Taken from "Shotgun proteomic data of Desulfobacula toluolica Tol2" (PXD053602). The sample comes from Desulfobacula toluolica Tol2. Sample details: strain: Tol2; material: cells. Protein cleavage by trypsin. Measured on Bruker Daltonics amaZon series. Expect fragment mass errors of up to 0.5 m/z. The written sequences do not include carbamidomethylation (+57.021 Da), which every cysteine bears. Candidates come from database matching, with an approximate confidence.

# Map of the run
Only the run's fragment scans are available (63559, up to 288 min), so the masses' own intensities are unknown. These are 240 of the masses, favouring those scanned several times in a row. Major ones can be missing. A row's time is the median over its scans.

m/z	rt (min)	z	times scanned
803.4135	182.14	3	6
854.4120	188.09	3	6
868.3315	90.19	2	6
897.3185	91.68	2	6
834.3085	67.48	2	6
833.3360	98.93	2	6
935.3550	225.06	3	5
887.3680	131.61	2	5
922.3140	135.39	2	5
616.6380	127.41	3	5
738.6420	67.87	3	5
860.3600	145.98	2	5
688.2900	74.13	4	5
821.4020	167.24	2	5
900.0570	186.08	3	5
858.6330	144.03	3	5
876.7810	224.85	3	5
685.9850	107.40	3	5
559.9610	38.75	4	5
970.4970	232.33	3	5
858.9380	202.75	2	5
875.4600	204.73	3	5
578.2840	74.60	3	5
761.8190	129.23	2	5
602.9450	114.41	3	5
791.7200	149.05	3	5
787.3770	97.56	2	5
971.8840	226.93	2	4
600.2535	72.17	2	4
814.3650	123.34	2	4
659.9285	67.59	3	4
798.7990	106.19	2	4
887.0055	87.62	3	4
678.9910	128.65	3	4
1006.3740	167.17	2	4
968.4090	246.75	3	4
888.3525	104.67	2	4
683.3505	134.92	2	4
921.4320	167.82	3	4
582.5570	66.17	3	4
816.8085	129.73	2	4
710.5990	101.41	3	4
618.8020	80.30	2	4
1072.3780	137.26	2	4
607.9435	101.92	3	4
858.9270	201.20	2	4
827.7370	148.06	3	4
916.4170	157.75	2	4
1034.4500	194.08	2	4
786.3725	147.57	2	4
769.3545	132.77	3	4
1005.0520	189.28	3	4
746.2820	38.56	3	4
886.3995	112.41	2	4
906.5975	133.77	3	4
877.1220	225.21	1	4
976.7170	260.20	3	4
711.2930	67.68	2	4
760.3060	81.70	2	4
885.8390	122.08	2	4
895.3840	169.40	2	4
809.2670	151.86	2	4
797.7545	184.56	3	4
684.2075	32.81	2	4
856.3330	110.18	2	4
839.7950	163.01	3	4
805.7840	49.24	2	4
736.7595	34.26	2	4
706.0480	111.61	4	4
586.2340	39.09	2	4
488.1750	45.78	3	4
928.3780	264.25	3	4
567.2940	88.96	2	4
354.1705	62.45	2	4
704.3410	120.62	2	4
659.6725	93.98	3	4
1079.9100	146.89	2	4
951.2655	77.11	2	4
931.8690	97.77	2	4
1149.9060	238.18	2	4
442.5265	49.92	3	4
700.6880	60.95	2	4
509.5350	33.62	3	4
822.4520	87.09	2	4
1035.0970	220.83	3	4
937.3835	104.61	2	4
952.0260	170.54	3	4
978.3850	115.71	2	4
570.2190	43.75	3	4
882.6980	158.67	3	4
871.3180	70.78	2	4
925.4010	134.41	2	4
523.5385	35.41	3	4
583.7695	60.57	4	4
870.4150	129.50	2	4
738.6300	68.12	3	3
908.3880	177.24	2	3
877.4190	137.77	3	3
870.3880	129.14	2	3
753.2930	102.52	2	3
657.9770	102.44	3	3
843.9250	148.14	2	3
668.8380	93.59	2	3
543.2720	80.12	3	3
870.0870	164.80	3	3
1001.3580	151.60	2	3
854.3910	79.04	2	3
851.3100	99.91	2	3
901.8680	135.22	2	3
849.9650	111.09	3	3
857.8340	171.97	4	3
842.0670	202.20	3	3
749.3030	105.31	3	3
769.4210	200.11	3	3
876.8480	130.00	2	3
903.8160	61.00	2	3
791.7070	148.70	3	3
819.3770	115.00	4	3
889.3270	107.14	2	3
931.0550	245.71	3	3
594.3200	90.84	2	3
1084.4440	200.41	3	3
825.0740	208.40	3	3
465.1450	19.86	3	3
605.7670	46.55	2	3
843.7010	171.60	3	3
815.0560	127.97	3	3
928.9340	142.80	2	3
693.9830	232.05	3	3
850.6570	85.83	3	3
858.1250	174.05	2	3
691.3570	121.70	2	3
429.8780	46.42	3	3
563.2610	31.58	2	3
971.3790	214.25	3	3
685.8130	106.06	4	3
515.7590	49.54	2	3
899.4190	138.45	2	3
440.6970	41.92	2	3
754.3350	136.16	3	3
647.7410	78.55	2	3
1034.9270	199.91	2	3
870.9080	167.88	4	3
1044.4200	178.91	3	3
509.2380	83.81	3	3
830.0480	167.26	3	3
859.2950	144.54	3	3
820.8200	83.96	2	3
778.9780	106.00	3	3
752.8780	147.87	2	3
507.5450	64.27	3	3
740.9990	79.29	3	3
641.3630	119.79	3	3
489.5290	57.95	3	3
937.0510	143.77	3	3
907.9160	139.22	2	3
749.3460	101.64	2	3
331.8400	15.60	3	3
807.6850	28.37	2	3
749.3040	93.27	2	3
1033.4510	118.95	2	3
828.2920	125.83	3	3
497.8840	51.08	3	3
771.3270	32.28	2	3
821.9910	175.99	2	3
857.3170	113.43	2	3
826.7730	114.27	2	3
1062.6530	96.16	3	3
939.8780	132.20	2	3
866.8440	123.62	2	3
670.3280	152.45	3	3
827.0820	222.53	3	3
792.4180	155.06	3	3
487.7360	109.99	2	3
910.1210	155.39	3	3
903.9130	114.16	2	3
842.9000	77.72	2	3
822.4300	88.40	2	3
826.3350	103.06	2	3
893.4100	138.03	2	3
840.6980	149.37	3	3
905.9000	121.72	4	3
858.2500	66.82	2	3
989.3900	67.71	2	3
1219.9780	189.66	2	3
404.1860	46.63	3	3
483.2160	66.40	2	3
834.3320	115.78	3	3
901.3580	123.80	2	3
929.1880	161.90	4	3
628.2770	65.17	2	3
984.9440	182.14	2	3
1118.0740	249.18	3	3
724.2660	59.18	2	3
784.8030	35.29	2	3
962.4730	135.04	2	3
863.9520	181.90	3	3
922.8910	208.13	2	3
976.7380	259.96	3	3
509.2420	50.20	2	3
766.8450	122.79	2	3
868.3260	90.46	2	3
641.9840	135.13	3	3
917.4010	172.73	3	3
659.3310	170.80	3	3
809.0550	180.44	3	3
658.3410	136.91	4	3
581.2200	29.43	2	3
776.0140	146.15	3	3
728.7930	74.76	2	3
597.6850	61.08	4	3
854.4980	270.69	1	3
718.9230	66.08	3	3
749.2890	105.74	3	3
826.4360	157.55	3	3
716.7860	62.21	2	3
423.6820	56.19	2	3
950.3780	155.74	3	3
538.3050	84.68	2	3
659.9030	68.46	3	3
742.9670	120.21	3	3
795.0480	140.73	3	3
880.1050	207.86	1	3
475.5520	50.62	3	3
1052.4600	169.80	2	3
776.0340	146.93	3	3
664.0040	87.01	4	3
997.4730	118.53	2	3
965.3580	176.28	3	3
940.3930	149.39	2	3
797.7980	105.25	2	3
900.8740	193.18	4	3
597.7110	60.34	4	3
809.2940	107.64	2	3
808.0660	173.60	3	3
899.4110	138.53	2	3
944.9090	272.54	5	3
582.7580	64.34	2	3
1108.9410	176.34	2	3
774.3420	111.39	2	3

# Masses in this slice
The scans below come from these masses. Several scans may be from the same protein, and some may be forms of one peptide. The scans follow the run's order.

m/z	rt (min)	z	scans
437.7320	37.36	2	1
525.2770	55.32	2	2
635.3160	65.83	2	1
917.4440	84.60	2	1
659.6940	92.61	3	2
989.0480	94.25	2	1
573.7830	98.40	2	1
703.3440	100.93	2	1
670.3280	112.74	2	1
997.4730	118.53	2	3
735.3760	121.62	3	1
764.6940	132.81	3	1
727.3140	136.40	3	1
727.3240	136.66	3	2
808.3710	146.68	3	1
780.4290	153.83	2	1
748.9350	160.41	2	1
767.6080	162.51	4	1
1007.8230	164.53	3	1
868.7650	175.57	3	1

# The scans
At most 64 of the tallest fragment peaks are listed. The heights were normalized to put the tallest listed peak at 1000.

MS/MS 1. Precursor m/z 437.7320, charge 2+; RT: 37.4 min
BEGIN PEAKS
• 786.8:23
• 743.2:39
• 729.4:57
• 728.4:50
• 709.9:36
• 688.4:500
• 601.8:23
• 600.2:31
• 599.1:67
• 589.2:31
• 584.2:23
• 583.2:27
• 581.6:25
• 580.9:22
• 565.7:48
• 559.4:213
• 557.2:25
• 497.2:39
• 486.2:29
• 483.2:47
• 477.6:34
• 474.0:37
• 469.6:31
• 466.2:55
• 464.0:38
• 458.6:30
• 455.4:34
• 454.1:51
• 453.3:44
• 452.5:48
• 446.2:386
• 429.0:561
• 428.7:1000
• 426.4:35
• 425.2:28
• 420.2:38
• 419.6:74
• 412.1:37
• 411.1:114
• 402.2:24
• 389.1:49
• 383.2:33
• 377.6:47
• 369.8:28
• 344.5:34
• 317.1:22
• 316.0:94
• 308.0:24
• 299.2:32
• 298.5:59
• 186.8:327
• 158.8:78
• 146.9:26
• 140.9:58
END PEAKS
Call: ADELGLEK
Match confidence: 0.95
Protein: ThlA: acetyl-CoA acetyltransferase (thlA, K0NBH4)
Ions assigned: {"428.7": "p-H2O++", "688.4": "y6", "446.2": "y4", "186.8": "b2", "559.4": "y5", "411.1": "b4-H2O", "316.0": "b3", "599.1": "b6", "728.4": "b7", "389.1": "y3", "412.1": "b4-H2O isotope", "600.2": "b6 isotope", "486.2": "b5", "146.9": "y1"}

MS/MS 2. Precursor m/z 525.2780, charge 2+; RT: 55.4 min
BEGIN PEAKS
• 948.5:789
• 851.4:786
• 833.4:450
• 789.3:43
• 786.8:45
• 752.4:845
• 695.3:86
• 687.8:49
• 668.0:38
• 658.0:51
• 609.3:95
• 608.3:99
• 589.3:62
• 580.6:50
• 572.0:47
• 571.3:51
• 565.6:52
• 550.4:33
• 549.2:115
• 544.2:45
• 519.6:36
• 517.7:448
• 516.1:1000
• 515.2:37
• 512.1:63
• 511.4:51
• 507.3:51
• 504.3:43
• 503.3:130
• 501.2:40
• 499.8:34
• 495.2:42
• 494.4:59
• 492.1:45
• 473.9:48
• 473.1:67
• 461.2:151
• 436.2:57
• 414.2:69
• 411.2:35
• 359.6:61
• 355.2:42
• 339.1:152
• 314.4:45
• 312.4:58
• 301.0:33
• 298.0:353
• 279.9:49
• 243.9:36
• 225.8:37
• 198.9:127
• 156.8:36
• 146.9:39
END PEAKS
Call: TPVGSFGGSLK
Match confidence: 0.99
Protein: ThlA: acetyl-CoA acetyltransferase (thlA, K0NBH4)
Ions assigned: {"516.1": "p-H2O++", "752.4": "y8", "948.5": "y10", "851.4": "y9", "298.0": "b3", "339.1": "y7-H2O++", "461.2": "y5", "198.9": "b2", "608.3": "y6", "695.3": "y7", "589.3": "b6", "571.3": "b6-H2O", "355.2": "b4"}

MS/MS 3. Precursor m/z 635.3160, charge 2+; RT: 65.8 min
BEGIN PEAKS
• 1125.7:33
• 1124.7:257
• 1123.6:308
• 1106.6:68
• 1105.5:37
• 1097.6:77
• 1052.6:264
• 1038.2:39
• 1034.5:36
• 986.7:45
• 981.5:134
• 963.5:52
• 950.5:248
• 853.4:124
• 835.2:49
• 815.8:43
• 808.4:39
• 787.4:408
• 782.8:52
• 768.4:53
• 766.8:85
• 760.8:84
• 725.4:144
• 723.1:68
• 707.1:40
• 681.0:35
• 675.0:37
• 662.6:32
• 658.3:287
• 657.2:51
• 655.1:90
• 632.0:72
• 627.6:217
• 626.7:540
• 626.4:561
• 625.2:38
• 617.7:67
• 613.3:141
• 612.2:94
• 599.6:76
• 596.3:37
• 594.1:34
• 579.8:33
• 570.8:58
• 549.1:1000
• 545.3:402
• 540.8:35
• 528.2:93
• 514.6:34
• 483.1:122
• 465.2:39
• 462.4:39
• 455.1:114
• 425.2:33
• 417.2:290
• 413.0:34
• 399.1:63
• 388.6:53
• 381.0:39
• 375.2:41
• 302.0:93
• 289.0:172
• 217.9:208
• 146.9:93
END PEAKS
Call: ATFYEIQQAAK
Match confidence: 0.99
Protein: Indolepyruvate oxidoreductase subunit IorA (iorA2, K0N7I3)
Ions assigned: {"549.1": "y9++", "626.4": "p-H2O++", "787.4": "y7", "545.3": "y5", "1123.6": "b10", "417.2": "y4", "658.3": "y6", "1052.6": "b9", "1124.7": "b10 isotope", "950.5": "y8", "217.9": "y2", "289.0": "y3", "725.4": "b6", "981.5": "b8", "853.4": "b7", "483.1": "b4", "455.1": "a4", "612.2": "b5", "528.2": "y5-NH3", "146.9": "y1", "302.0": "b3-H2O", "1097.6": "y9", "1106.6": "b10-NH3", "963.5": "b8-H2O", "465.2": "b4-H2O", "1105.5": "b10-H2O", "1034.5": "b9-H2O", "594.1": "b5-H2O"}

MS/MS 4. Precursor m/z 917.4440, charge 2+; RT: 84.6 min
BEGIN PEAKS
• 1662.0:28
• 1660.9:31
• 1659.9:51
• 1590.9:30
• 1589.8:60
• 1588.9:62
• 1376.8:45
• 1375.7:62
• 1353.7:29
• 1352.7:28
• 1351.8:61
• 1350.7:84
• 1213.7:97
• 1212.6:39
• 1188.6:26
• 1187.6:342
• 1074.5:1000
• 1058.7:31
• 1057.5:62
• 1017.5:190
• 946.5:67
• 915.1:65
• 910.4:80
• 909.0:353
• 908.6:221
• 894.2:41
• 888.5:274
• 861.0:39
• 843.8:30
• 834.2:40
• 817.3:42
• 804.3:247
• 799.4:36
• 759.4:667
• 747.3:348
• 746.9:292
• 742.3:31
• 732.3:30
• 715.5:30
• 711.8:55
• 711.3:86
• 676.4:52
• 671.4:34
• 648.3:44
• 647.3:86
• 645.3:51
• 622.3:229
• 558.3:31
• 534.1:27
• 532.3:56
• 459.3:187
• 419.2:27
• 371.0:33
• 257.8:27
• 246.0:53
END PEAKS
Call: ILDAAYIGEEHYNVAR
Match confidence: 0.99
Protein: ATP synthase subunit beta (atpD, K0NN55)
Ions assigned: {"1074.5": "y9", "759.4": "y6", "909.0": "p-H2O++", "747.3": "y13++", "1187.6": "y10", "888.5": "y7", "804.3": "y14++", "622.3": "y5", "1017.5": "y8", "459.3": "y4", "711.3": "y12++", "647.3": "b6", "1350.7": "y11", "946.5": "b9", "1375.7": "b12", "1588.9": "b14", "1351.8": "y11 isotope", "1659.9": "b15", "1376.8": "b12 isotope", "648.3": "b6 isotope", "817.3": "b8", "1212.6": "b11", "861.0": "y15++", "799.4": "b8-H2O", "1660.9": "b15 isotope", "1188.6": "y10 isotope"}

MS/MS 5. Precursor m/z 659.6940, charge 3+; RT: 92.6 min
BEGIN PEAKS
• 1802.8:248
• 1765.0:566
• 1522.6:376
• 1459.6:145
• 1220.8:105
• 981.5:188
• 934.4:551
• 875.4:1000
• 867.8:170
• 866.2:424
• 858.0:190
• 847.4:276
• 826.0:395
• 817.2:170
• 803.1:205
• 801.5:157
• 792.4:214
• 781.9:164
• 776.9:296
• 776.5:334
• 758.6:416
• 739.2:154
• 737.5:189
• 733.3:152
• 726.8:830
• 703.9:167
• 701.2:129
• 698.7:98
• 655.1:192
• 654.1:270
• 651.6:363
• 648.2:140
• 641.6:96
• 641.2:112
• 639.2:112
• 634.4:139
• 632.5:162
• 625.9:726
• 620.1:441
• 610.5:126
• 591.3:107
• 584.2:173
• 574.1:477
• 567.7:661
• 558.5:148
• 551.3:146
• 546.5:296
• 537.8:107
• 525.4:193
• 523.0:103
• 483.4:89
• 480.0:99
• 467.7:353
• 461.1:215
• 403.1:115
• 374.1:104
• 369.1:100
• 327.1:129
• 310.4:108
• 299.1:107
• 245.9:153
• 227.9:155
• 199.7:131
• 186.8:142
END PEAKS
Call: VLNVVGRPVDGLGPISQEK
Match confidence: 0.99
Protein: ATP synthase subunit beta (atpD, K0NN55)
Ions assigned: {"726.8": "y14++", "1765.0": "y17", "620.1": "y12++", "758.6": "y7", "826.0": "y16++", "467.7": "b9++", "776.5": "y15++", "654.1": "p-H2O+++", "525.4": "b5 or b10++", "817.2": "y16-H2O++", "551.3": "y16+++", "327.1": "b3", "701.2": "y6", "610.5": "b12++", "639.2": "b13++", "698.7": "y13++"}

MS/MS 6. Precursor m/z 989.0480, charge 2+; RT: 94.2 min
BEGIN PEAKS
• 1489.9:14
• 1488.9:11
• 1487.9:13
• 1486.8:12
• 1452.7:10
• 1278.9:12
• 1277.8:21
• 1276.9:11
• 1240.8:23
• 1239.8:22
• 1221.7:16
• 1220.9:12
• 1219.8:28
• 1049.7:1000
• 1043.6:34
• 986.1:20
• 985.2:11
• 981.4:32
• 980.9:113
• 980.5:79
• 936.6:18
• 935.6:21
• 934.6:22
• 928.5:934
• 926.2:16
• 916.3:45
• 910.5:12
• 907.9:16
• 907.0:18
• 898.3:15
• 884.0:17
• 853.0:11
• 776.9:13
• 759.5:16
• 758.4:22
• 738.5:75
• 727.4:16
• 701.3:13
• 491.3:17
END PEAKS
Call: VLNVVGRPVDGLGPISQEK
Match confidence: 0.99
Protein: ATP synthase subunit beta (atpD, K0NN55)
Ions assigned: {"1049.7": "b10", "928.5": "y9", "980.9": "p-NH3++", "738.5": "b7", "1043.6": "y10", "1219.8": "b12", "1239.8": "y12", "934.6": "b9", "758.4": "y7", "491.3": "y4", "1220.9": "b12 isotope"}

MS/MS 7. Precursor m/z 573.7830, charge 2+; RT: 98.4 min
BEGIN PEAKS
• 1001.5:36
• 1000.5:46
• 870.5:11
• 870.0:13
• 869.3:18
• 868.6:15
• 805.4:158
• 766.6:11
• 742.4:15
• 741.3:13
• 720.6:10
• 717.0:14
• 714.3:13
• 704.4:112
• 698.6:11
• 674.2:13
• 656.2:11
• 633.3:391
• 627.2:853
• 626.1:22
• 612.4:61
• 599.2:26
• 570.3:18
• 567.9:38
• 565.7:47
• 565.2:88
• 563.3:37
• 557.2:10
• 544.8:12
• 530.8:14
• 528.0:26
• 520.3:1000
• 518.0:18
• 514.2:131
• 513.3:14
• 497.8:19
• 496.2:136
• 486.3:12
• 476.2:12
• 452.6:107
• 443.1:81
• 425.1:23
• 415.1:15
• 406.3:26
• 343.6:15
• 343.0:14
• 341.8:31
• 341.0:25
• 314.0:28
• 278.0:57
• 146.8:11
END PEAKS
Call: [Gln->pyro-Glu]-QMVTAINQMK
Match confidence: 0.99
Protein: ThlA: acetyl-CoA acetyltransferase (thlA, K0NBH4)
Ions assigned: {"520.3": "y4", "627.2": "b6", "633.3": "y5", "805.4": "y7", "496.2": "b5-H2O", "514.2": "b5", "704.4": "y6", "452.6": "y8++", "443.1": "b4", "278.0": "y2", "1000.5": "b9", "1001.5": "b9 isotope", "314.0": "a3", "406.3": "y3", "599.2": "a6", "425.1": "b4-H2O"}

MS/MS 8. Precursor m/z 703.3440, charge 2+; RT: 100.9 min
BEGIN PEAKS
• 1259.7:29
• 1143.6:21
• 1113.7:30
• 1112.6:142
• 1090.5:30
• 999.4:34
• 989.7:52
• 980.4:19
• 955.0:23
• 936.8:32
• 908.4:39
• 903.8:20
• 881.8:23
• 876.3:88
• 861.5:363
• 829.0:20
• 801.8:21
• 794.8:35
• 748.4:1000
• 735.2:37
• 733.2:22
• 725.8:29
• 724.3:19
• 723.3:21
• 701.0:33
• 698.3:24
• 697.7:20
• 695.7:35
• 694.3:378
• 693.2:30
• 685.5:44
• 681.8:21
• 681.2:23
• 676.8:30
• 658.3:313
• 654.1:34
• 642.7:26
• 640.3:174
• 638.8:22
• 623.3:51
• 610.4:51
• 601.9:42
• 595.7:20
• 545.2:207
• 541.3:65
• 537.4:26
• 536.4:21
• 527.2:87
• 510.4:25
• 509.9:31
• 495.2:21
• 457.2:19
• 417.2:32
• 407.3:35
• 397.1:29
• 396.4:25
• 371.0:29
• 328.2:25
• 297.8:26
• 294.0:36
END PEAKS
Call: VSETQLPDEIFK
Match confidence: 0.99
Protein: Large ribosomal subunit protein uL4 (rplD, K0NBF3)
Ions assigned: {"748.4": "y6", "694.3": "p-H2O++", "861.5": "y7", "658.3": "b6", "545.2": "b5", "640.3": "b6-H2O", "1112.6": "b10", "527.2": "b5-H2O", "610.4": "y10++", "407.3": "y3", "999.4": "b9", "417.2": "b4", "1113.7": "b10 isotope", "1090.5": "y9", "1259.7": "b11", "536.4": "y4"}

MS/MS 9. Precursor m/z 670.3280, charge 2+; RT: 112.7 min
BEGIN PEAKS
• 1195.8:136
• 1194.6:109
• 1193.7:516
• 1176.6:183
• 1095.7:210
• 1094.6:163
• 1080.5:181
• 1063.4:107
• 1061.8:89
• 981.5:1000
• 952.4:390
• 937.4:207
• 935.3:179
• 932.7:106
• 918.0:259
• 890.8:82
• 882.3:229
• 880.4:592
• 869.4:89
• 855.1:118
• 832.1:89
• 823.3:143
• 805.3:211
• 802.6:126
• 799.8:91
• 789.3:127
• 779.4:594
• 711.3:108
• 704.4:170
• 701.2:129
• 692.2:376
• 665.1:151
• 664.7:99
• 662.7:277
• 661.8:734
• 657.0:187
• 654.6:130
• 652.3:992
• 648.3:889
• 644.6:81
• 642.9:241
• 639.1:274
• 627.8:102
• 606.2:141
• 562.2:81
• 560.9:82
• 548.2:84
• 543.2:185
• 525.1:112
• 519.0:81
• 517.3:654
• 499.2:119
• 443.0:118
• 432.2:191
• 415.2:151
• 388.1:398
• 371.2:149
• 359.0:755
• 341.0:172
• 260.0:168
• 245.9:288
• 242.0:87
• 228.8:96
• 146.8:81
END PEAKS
Call: MNITTMMEQIK
Match confidence: 0.99
Protein: Molybdopterin synthase catalytic subunit (moaE2, K0N4J5)
Ions assigned: {"981.5": "y8", "648.3": "y5", "359.0": "b3", "661.8": "p-H2O++", "517.3": "y4", "779.4": "y6", "880.4": "y7", "1193.7": "b10", "388.1": "y3", "952.4": "b8", "692.2": "b6", "245.9": "b2", "805.3": "b7-H2O", "432.2": "a4", "543.2": "b5-H2O", "1176.6": "b10-NH3", "1080.5": "b9", "935.3": "b8-NH3", "341.0": "b3-H2O", "260.0": "y2", "1094.6": "y9", "371.2": "y3-NH3", "823.3": "b7", "499.2": "y4-H2O", "1194.6": "b10 isotope", "1063.4": "b9-NH3", "146.8": "y1"}

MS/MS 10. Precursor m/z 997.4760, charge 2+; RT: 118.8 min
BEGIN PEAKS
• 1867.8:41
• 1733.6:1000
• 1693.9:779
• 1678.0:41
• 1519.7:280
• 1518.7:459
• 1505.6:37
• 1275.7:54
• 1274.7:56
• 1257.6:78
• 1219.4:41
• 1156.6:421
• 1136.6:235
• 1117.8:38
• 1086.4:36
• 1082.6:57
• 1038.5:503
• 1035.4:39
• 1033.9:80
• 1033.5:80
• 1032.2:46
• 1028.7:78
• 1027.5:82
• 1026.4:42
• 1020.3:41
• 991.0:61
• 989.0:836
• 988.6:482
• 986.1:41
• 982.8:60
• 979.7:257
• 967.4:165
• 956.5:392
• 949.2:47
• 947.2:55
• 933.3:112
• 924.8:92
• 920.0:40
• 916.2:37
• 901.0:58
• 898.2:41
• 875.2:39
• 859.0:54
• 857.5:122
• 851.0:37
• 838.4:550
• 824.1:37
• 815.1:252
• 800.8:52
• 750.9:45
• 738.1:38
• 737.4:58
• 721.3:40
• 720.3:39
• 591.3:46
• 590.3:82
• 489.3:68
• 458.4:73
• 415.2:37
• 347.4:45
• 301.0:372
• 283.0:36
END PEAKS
Call: FLSQPFHVAETFTGMPGK
Match confidence: 0.99
Protein: ATP synthase subunit beta (atpD, K0NN55)
Ions assigned: {"989.0": "p-H2O++", "1693.9": "b15", "838.4": "y8", "1038.5": "y10", "1518.7": "y14", "1156.6": "b10", "956.5": "b8", "301.0": "y3", "1519.7": "y14 isotope", "815.1": "y15-H2O++", "967.4": "y9", "857.5": "b7", "924.8": "b17++", "1027.5": "b9", "590.3": "y6", "458.4": "b4-H2O", "489.3": "y5", "737.4": "y7", "1274.7": "y12", "1275.7": "y12 isotope", "750.9": "y14-H2O++", "415.2": "y4-NH3", "824.1": "y15++", "1505.6": "b13"}

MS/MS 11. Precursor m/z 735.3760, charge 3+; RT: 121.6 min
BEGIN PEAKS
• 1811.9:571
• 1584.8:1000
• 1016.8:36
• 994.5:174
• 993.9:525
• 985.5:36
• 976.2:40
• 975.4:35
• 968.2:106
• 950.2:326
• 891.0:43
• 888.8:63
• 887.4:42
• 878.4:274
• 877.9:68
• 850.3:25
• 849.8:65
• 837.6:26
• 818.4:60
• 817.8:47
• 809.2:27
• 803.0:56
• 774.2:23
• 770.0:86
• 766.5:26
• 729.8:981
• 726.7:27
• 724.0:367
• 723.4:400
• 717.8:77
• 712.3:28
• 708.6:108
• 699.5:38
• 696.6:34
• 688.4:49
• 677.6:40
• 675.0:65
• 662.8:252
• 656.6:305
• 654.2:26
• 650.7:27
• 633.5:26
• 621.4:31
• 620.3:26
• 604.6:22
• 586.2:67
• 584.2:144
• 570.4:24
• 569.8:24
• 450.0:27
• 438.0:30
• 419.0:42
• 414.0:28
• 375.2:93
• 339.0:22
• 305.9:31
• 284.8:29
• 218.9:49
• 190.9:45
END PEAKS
Call: AFSSGGLDPAYMGLGPVPAIRK
Match confidence: 0.90
Protein: ThlA: acetyl-CoA acetyltransferase (thlA, K0NBH4)
Ions assigned: {"1584.8": "y15", "1811.9": "y18", "993.9": "y20++", "950.2": "y19++", "878.4": "y17++", "662.8": "y20+++", "584.2": "y5", "375.2": "b4-H2O", "218.9": "b2", "190.9": "a2", "305.9": "b3", "450.0": "b5", "837.6": "y8", "620.3": "b7", "850.3": "b18-H2O++", "569.8": "y11++", "604.6": "y18+++"}

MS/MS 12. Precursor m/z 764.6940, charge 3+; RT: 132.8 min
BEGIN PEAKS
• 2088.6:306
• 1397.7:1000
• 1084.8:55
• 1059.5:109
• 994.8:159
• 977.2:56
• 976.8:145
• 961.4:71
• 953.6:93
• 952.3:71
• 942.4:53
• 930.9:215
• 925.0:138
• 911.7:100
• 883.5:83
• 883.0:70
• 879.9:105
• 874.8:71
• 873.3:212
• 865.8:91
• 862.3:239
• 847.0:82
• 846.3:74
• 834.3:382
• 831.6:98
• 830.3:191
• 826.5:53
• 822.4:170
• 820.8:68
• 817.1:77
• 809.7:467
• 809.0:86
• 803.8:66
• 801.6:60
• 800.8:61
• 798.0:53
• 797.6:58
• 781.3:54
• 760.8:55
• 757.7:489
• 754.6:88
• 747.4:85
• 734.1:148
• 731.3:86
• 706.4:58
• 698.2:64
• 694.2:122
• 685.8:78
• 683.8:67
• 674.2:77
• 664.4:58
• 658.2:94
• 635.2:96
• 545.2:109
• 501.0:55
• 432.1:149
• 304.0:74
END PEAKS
Call: MPSAVGYQPTLAVDMGELQER
Match confidence: 0.90
Protein: ATP synthase subunit beta (atpD, K0NN55)
Ions assigned: {"809.7": "b16++", "834.3": "b8", "862.3": "y7", "930.9": "b18++", "994.8": "b19++", "432.1": "y3", "1059.5": "b20++", "545.2": "y4", "658.2": "b13++", "953.6": "y17++", "865.8": "b17-H2O++ or b17-NH3++", "731.3": "y6", "674.2": "y5", "304.0": "y2", "800.8": "b16-H2O++", "706.4": "b7", "977.2": "y8", "781.3": "b15++"}

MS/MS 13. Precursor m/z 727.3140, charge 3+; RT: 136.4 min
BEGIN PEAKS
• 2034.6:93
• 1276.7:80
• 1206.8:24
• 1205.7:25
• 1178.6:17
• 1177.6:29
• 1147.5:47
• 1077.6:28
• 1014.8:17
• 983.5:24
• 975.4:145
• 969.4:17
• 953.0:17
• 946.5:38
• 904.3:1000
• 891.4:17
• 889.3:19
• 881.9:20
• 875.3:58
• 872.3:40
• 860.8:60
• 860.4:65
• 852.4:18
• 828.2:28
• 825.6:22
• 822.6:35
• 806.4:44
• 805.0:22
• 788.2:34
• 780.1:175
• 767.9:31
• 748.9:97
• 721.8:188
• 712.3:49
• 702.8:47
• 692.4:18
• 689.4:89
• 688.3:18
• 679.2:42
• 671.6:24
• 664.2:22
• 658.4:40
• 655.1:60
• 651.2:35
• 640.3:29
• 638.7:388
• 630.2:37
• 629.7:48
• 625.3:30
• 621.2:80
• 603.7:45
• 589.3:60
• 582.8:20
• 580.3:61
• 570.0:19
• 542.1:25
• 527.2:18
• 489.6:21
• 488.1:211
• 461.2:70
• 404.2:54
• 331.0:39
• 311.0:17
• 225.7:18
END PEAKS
Call: SDKPVMVDFWAPWCGPCK
Match confidence: 0.99
Protein: Thioredoxin (trxA, K0NC79)
Ions assigned: {"904.3": "y7", "638.7": "b11++", "488.1": "y8++", "780.1": "b13++", "975.4": "y8", "621.2": "y5", "1276.7": "b11", "461.2": "y4", "860.4": "b14++", "404.2": "y3", "712.3": "y11++", "872.3": "b8", "658.4": "b6", "331.0": "b3", "640.3": "b6-H2O", "1205.7": "b10", "1206.8": "b10 isotope", "527.2": "b5"}

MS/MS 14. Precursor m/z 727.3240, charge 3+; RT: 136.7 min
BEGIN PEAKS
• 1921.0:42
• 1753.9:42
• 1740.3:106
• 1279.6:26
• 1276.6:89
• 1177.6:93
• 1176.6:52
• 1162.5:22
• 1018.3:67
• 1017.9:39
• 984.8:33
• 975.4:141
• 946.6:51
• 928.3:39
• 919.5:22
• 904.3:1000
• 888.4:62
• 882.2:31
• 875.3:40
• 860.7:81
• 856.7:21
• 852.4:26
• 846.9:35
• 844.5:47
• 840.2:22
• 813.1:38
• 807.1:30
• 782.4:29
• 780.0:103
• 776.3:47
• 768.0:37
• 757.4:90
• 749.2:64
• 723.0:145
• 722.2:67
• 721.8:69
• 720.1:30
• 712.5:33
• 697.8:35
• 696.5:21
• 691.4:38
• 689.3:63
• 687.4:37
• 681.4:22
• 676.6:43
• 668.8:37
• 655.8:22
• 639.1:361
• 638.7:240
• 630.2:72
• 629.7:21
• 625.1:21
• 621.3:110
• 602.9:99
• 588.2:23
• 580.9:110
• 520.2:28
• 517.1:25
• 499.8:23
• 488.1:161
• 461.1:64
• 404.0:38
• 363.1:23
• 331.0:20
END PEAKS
The same precursor as scan 13 and at about the same time. Recurring here: that scan's b13++, b14++, y4, y5, y7, y8, y8++ and y11++.
Call: SDKPVMVDFWAPWCGPCK
Match confidence: 0.99
Protein: Thioredoxin (trxA, K0NC79)
Ions assigned: {"904.3": "y7", "639.1": "b11++", "488.1": "y8++", "975.4": "y8", "621.3": "y5", "580.9": "y9++", "780.0": "b13++", "1177.6": "a10", "757.4": "b7", "1276.6": "b11", "860.7": "b14++", "461.1": "y4", "687.4": "b12++", "712.5": "y11++"}

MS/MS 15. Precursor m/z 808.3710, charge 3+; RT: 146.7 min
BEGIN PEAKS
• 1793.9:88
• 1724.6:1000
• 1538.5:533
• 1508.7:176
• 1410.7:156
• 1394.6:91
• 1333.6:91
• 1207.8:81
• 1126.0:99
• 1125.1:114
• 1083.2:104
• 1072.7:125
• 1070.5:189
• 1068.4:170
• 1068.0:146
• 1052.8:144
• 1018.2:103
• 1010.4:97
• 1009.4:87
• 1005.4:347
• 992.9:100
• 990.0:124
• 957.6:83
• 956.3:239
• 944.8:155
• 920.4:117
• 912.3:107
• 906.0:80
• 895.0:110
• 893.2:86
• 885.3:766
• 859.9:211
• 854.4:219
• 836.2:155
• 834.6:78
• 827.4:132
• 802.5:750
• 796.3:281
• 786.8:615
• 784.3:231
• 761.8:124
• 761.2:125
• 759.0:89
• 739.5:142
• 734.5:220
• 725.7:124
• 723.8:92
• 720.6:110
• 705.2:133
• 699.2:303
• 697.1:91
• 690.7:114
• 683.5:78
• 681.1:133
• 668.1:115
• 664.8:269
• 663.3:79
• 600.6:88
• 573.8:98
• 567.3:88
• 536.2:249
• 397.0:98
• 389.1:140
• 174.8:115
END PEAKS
Call: MKPDIIESEYFNAADYFVDR
Match confidence: 0.99
Protein: BclA: benzoate-CoA ligase (bclA, K0NIT4)
Ions assigned: {"1724.6": "b15", "885.3": "y7", "802.5": "p-H2O+++", "1538.5": "b13", "699.2": "y5", "796.3": "y6-H2O or b14-H2O++", "536.2": "y4", "956.3": "y8", "734.5": "b12++", "1070.5": "y9", "944.8": "b16++", "1068.0": "b18++", "389.1": "y3", "827.4": "b7", "761.2": "b13-NH3++ or b13-H2O++", "725.7": "b12-NH3++ or b12-H2O++", "920.4": "y15++", "1125.1": "b19++", "690.7": "y11++", "1018.2": "b17++", "567.3": "b5-H2O", "1009.4": "b17-NH3++ or b17-H2O++"}

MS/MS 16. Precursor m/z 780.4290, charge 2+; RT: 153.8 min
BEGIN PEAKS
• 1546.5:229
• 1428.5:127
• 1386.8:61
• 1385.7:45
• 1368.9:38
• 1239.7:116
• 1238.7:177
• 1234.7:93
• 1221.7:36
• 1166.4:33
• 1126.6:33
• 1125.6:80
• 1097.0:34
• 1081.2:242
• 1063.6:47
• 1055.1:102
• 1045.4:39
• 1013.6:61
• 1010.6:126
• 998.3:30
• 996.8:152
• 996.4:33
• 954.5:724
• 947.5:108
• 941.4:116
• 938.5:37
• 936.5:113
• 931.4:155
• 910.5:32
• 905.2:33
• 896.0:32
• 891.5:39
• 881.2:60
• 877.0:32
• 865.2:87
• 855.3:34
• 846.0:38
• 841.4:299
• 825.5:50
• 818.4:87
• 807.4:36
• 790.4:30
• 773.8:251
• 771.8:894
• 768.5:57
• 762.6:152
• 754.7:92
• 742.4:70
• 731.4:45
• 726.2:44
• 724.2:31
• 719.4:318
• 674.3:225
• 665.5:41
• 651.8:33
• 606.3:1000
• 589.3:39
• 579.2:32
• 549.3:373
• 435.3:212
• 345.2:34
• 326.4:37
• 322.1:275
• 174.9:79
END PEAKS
Call: VLIGTEEVLGNIFR
Match confidence: 0.99
Protein: Conserved uncharacterized protein (TOL2_C34250, K0NRK8)
Ions assigned: {"606.3": "y5", "771.8": "p-H2O++", "954.5": "b9", "549.3": "y4", "719.4": "y6", "841.4": "b8", "322.1": "y2", "674.3": "y12++", "435.3": "y3", "1238.7": "b12", "1239.7": "b12 isotope", "936.5": "b9-H2O", "947.5": "y8", "1234.7": "y11", "818.4": "y7", "1125.6": "b11", "742.4": "b7", "1385.7": "b13", "1221.7": "b12-NH3", "1126.6": "b11 isotope"}

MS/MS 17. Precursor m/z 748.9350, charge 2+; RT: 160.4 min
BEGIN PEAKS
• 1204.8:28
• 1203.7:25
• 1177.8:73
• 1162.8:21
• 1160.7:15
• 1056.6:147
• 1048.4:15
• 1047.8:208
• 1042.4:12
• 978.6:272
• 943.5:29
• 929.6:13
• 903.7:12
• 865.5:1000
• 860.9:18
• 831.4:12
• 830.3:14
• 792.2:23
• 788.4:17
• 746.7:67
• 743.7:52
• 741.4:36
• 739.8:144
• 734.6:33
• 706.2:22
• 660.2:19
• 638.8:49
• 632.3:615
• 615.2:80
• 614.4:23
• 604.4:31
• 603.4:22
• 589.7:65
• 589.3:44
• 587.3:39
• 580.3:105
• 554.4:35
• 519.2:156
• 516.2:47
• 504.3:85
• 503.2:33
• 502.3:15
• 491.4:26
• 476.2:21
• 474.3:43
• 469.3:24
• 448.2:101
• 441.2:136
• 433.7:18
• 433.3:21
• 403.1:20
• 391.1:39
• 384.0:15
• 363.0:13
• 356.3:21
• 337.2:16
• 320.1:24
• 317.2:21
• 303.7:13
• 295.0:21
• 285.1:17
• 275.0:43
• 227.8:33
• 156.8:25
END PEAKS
Call: YGVQAIPTLIFFK
Match confidence: 0.99
Protein: Thioredoxin (trxA, K0NC79)
Ions assigned: {"865.5": "y7", "632.3": "b6", "978.6": "y8", "519.2": "b5", "1056.6": "b10", "739.8": "p-H2O++", "441.2": "y3", "580.3": "y10-H2O++", "448.2": "b4", "615.2": "b6-NH3", "1177.8": "y10", "638.8": "y11++", "589.3": "y10++", "554.4": "y4", "604.4": "a6", "943.5": "b9", "1203.7": "b11", "320.1": "b3", "614.4": "b6-H2O", "433.3": "y7++"}

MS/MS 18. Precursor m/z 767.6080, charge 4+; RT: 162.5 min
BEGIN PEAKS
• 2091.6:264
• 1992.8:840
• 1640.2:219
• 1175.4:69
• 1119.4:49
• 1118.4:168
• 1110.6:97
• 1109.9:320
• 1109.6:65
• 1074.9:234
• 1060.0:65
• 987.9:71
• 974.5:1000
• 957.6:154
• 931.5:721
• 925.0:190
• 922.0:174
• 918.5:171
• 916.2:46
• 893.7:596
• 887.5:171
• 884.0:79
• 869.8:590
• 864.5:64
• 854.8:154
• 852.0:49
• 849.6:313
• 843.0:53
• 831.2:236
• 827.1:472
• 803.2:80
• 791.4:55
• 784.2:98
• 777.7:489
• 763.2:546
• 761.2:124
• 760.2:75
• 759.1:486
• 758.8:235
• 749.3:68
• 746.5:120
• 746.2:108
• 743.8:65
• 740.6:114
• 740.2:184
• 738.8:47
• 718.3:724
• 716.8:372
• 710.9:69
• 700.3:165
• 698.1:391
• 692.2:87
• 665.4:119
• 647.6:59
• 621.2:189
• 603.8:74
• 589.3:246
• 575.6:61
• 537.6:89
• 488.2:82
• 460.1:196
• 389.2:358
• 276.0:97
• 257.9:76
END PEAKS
Call: EIIEGKHDDLSENAFYMVGSIEEAIEK as its M+1 isotope
Match confidence: 0.98
Protein: ATP synthase subunit beta (atpD, K0NN55)
Ions assigned: {"974.5": "b26+++", "1992.8": "b17", "718.3": "y6", "931.5": "b16++", "893.7": "b24+++", "869.8": "b23+++", "763.2": "p-H2O++++", "827.1": "b22+++", "698.1": "b18+++", "389.2": "y3", "849.6": "b15++", "589.3": "y5", "831.2": "y7", "758.8": "y13++", "1074.9": "b19++", "460.1": "y4", "621.2": "b16+++", "918.5": "y8", "1118.4": "b20++", "700.3": "y6-H2O", "740.6": "b13++ or b20-NH3+++", "746.2": "b20+++", "276.0": "y2", "537.6": "y10++", "488.2": "y9++", "987.9": "b17-H2O++", "1175.4": "b21++", "749.3": "y13-H2O++", "1109.6": "b20-H2O++", "575.6": "b10++"}

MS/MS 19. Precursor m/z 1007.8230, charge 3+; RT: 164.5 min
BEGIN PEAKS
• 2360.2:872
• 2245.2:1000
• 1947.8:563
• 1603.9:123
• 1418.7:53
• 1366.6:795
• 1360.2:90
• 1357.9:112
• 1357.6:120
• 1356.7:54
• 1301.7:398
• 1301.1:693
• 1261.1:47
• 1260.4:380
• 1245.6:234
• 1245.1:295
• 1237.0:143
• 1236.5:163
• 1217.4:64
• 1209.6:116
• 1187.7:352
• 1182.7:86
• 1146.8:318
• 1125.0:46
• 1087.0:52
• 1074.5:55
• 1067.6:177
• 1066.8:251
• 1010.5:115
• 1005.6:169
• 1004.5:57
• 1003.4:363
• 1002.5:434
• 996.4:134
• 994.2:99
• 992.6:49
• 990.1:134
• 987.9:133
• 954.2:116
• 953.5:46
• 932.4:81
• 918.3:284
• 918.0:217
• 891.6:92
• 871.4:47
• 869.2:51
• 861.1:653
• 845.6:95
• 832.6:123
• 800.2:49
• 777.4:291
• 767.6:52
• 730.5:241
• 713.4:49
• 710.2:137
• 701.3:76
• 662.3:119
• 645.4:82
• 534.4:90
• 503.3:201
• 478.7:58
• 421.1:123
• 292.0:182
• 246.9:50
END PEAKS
Call: YKELQDIIAILGMDELSDEDKVTVQR
Match confidence: 0.99
Protein: ATP synthase subunit beta (atpD, K0NN55)
Ions assigned: {"2245.2": "y20", "2360.2": "y21", "1301.1": "y23++", "861.1": "y15++", "1947.8": "y17", "1260.4": "b22++", "1187.7": "b10", "1146.8": "b20++", "1245.1": "y22++", "777.4": "b6", "918.3": "y16++", "1066.8": "y19++", "730.5": "y6", "503.3": "y4", "710.2": "y12++", "1603.9": "b14", "421.1": "b3", "662.3": "b5", "1010.5": "y18++", "1357.9": "b12", "845.6": "y7", "534.4": "b4", "1360.2": "b24++", "645.4": "y11++ or b5-NH3", "1074.5": "b9", "1356.7": "y24-H2O++", "1418.7": "y12", "767.6": "y13++", "713.4": "y6-NH3", "953.5": "y25+++"}

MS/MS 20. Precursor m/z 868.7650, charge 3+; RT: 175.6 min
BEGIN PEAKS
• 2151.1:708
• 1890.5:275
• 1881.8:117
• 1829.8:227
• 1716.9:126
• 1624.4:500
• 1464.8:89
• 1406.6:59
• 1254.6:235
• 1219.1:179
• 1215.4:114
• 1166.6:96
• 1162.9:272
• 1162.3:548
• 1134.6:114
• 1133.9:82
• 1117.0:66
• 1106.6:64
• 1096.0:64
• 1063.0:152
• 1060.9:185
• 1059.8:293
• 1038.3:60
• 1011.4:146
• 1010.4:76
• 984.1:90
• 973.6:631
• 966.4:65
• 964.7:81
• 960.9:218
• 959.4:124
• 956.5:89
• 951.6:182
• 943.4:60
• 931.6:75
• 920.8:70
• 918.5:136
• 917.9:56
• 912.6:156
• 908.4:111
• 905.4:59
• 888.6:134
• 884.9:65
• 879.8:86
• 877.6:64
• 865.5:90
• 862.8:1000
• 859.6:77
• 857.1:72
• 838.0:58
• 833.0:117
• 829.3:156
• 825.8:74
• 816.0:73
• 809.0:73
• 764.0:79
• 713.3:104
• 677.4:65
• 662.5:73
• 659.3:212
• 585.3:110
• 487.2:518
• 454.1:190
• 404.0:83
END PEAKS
Call: PAIGDMEDNLVIEVAQHLGDNVVR
Match confidence: 0.99
Protein: ATP synthase subunit beta (atpD, K0NN55)
Ions assigned: {"862.8": "p-H2O+++", "2151.1": "y19", "973.6": "b18++", "1162.3": "y21++", "487.2": "y4", "1059.8": "b20++", "1254.6": "y23++", "659.3": "y6", "454.1": "b5", "1219.1": "y22++", "829.3": "b8", "888.6": "y16++", "1215.4": "b23++", "908.4": "b17-NH3++ or b17-H2O++", "1133.9": "y20++", "964.7": "b18-H2O++ or b18-NH3++", "1010.4": "y18++", "1117.0": "b21++", "943.4": "b9", "1038.3": "b10-H2O"}

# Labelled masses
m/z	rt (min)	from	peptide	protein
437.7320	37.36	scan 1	ADELGLEK	thlA
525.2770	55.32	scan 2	TPVGSFGGSLK	thlA
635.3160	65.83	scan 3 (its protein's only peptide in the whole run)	ATFYEIQQAAK	iorA2 (rests on one peptide)
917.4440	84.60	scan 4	ILDAAYIGEEHYNVAR	atpD
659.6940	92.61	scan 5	VLNVVGRPVDGLGPISQEK	atpD
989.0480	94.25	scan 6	VLNVVGRPVDGLGPISQEK	atpD
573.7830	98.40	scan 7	[Gln->pyro-Glu]-QMVTAINQMK	thlA
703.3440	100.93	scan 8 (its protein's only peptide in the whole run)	VSETQLPDEIFK	rplD (rests on one peptide)
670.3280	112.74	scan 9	MNITTMMEQIK	moaE2
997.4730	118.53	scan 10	FLSQPFHVAETFTGMPGK	atpD
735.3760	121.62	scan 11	AFSSGGLDPAYMGLGPVPAIRK	thlA
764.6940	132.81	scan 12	MPSAVGYQPTLAVDMGELQER	atpD
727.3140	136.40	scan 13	SDKPVMVDFWAPWCGPCK	trxA
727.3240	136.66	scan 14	SDKPVMVDFWAPWCGPCK	trxA
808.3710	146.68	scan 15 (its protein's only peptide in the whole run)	MKPDIIESEYFNAADYFVDR	bclA (rests on one peptide)
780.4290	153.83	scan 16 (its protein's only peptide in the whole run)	VLIGTEEVLGNIFR	Conserved uncharacterized protein (K0NRK8) (rests on one peptide)
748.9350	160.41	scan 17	YGVQAIPTLIFFK	trxA
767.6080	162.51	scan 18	EIIEGKHDDLSENAFYMVGSIEEAIEK as its M+1 isotope	atpD
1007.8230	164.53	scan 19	YKELQDIIAILGMDELSDEDKVTVQR	atpD
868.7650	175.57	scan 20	PAIGDMEDNLVIEVAQHLGDNVVR	atpD

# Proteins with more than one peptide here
- Scans 1, 2, 7 and 11: 4 peptides of ThlA: acetyl-CoA acetyltransferase (thlA, K0NBH4). These scans cover residues 12-22, 301-308, 314-335 and 394-403 of its 428 residues.
- Scans 4, 5, 6, 10, 12, 18, 19 and 20: 7 peptides of ATP synthase subunit beta (atpD, K0NN55). These scans cover residues 37-60, 95-113, 270-290, 352-367, 376-401, 408-425 and 438-464 of its 468 residues.
- Scans 13, 14 and 17: 2 peptides of Thioredoxin (trxA, K0NC79). These scans cover residues 20-37 and 71-83 of its 108 residues.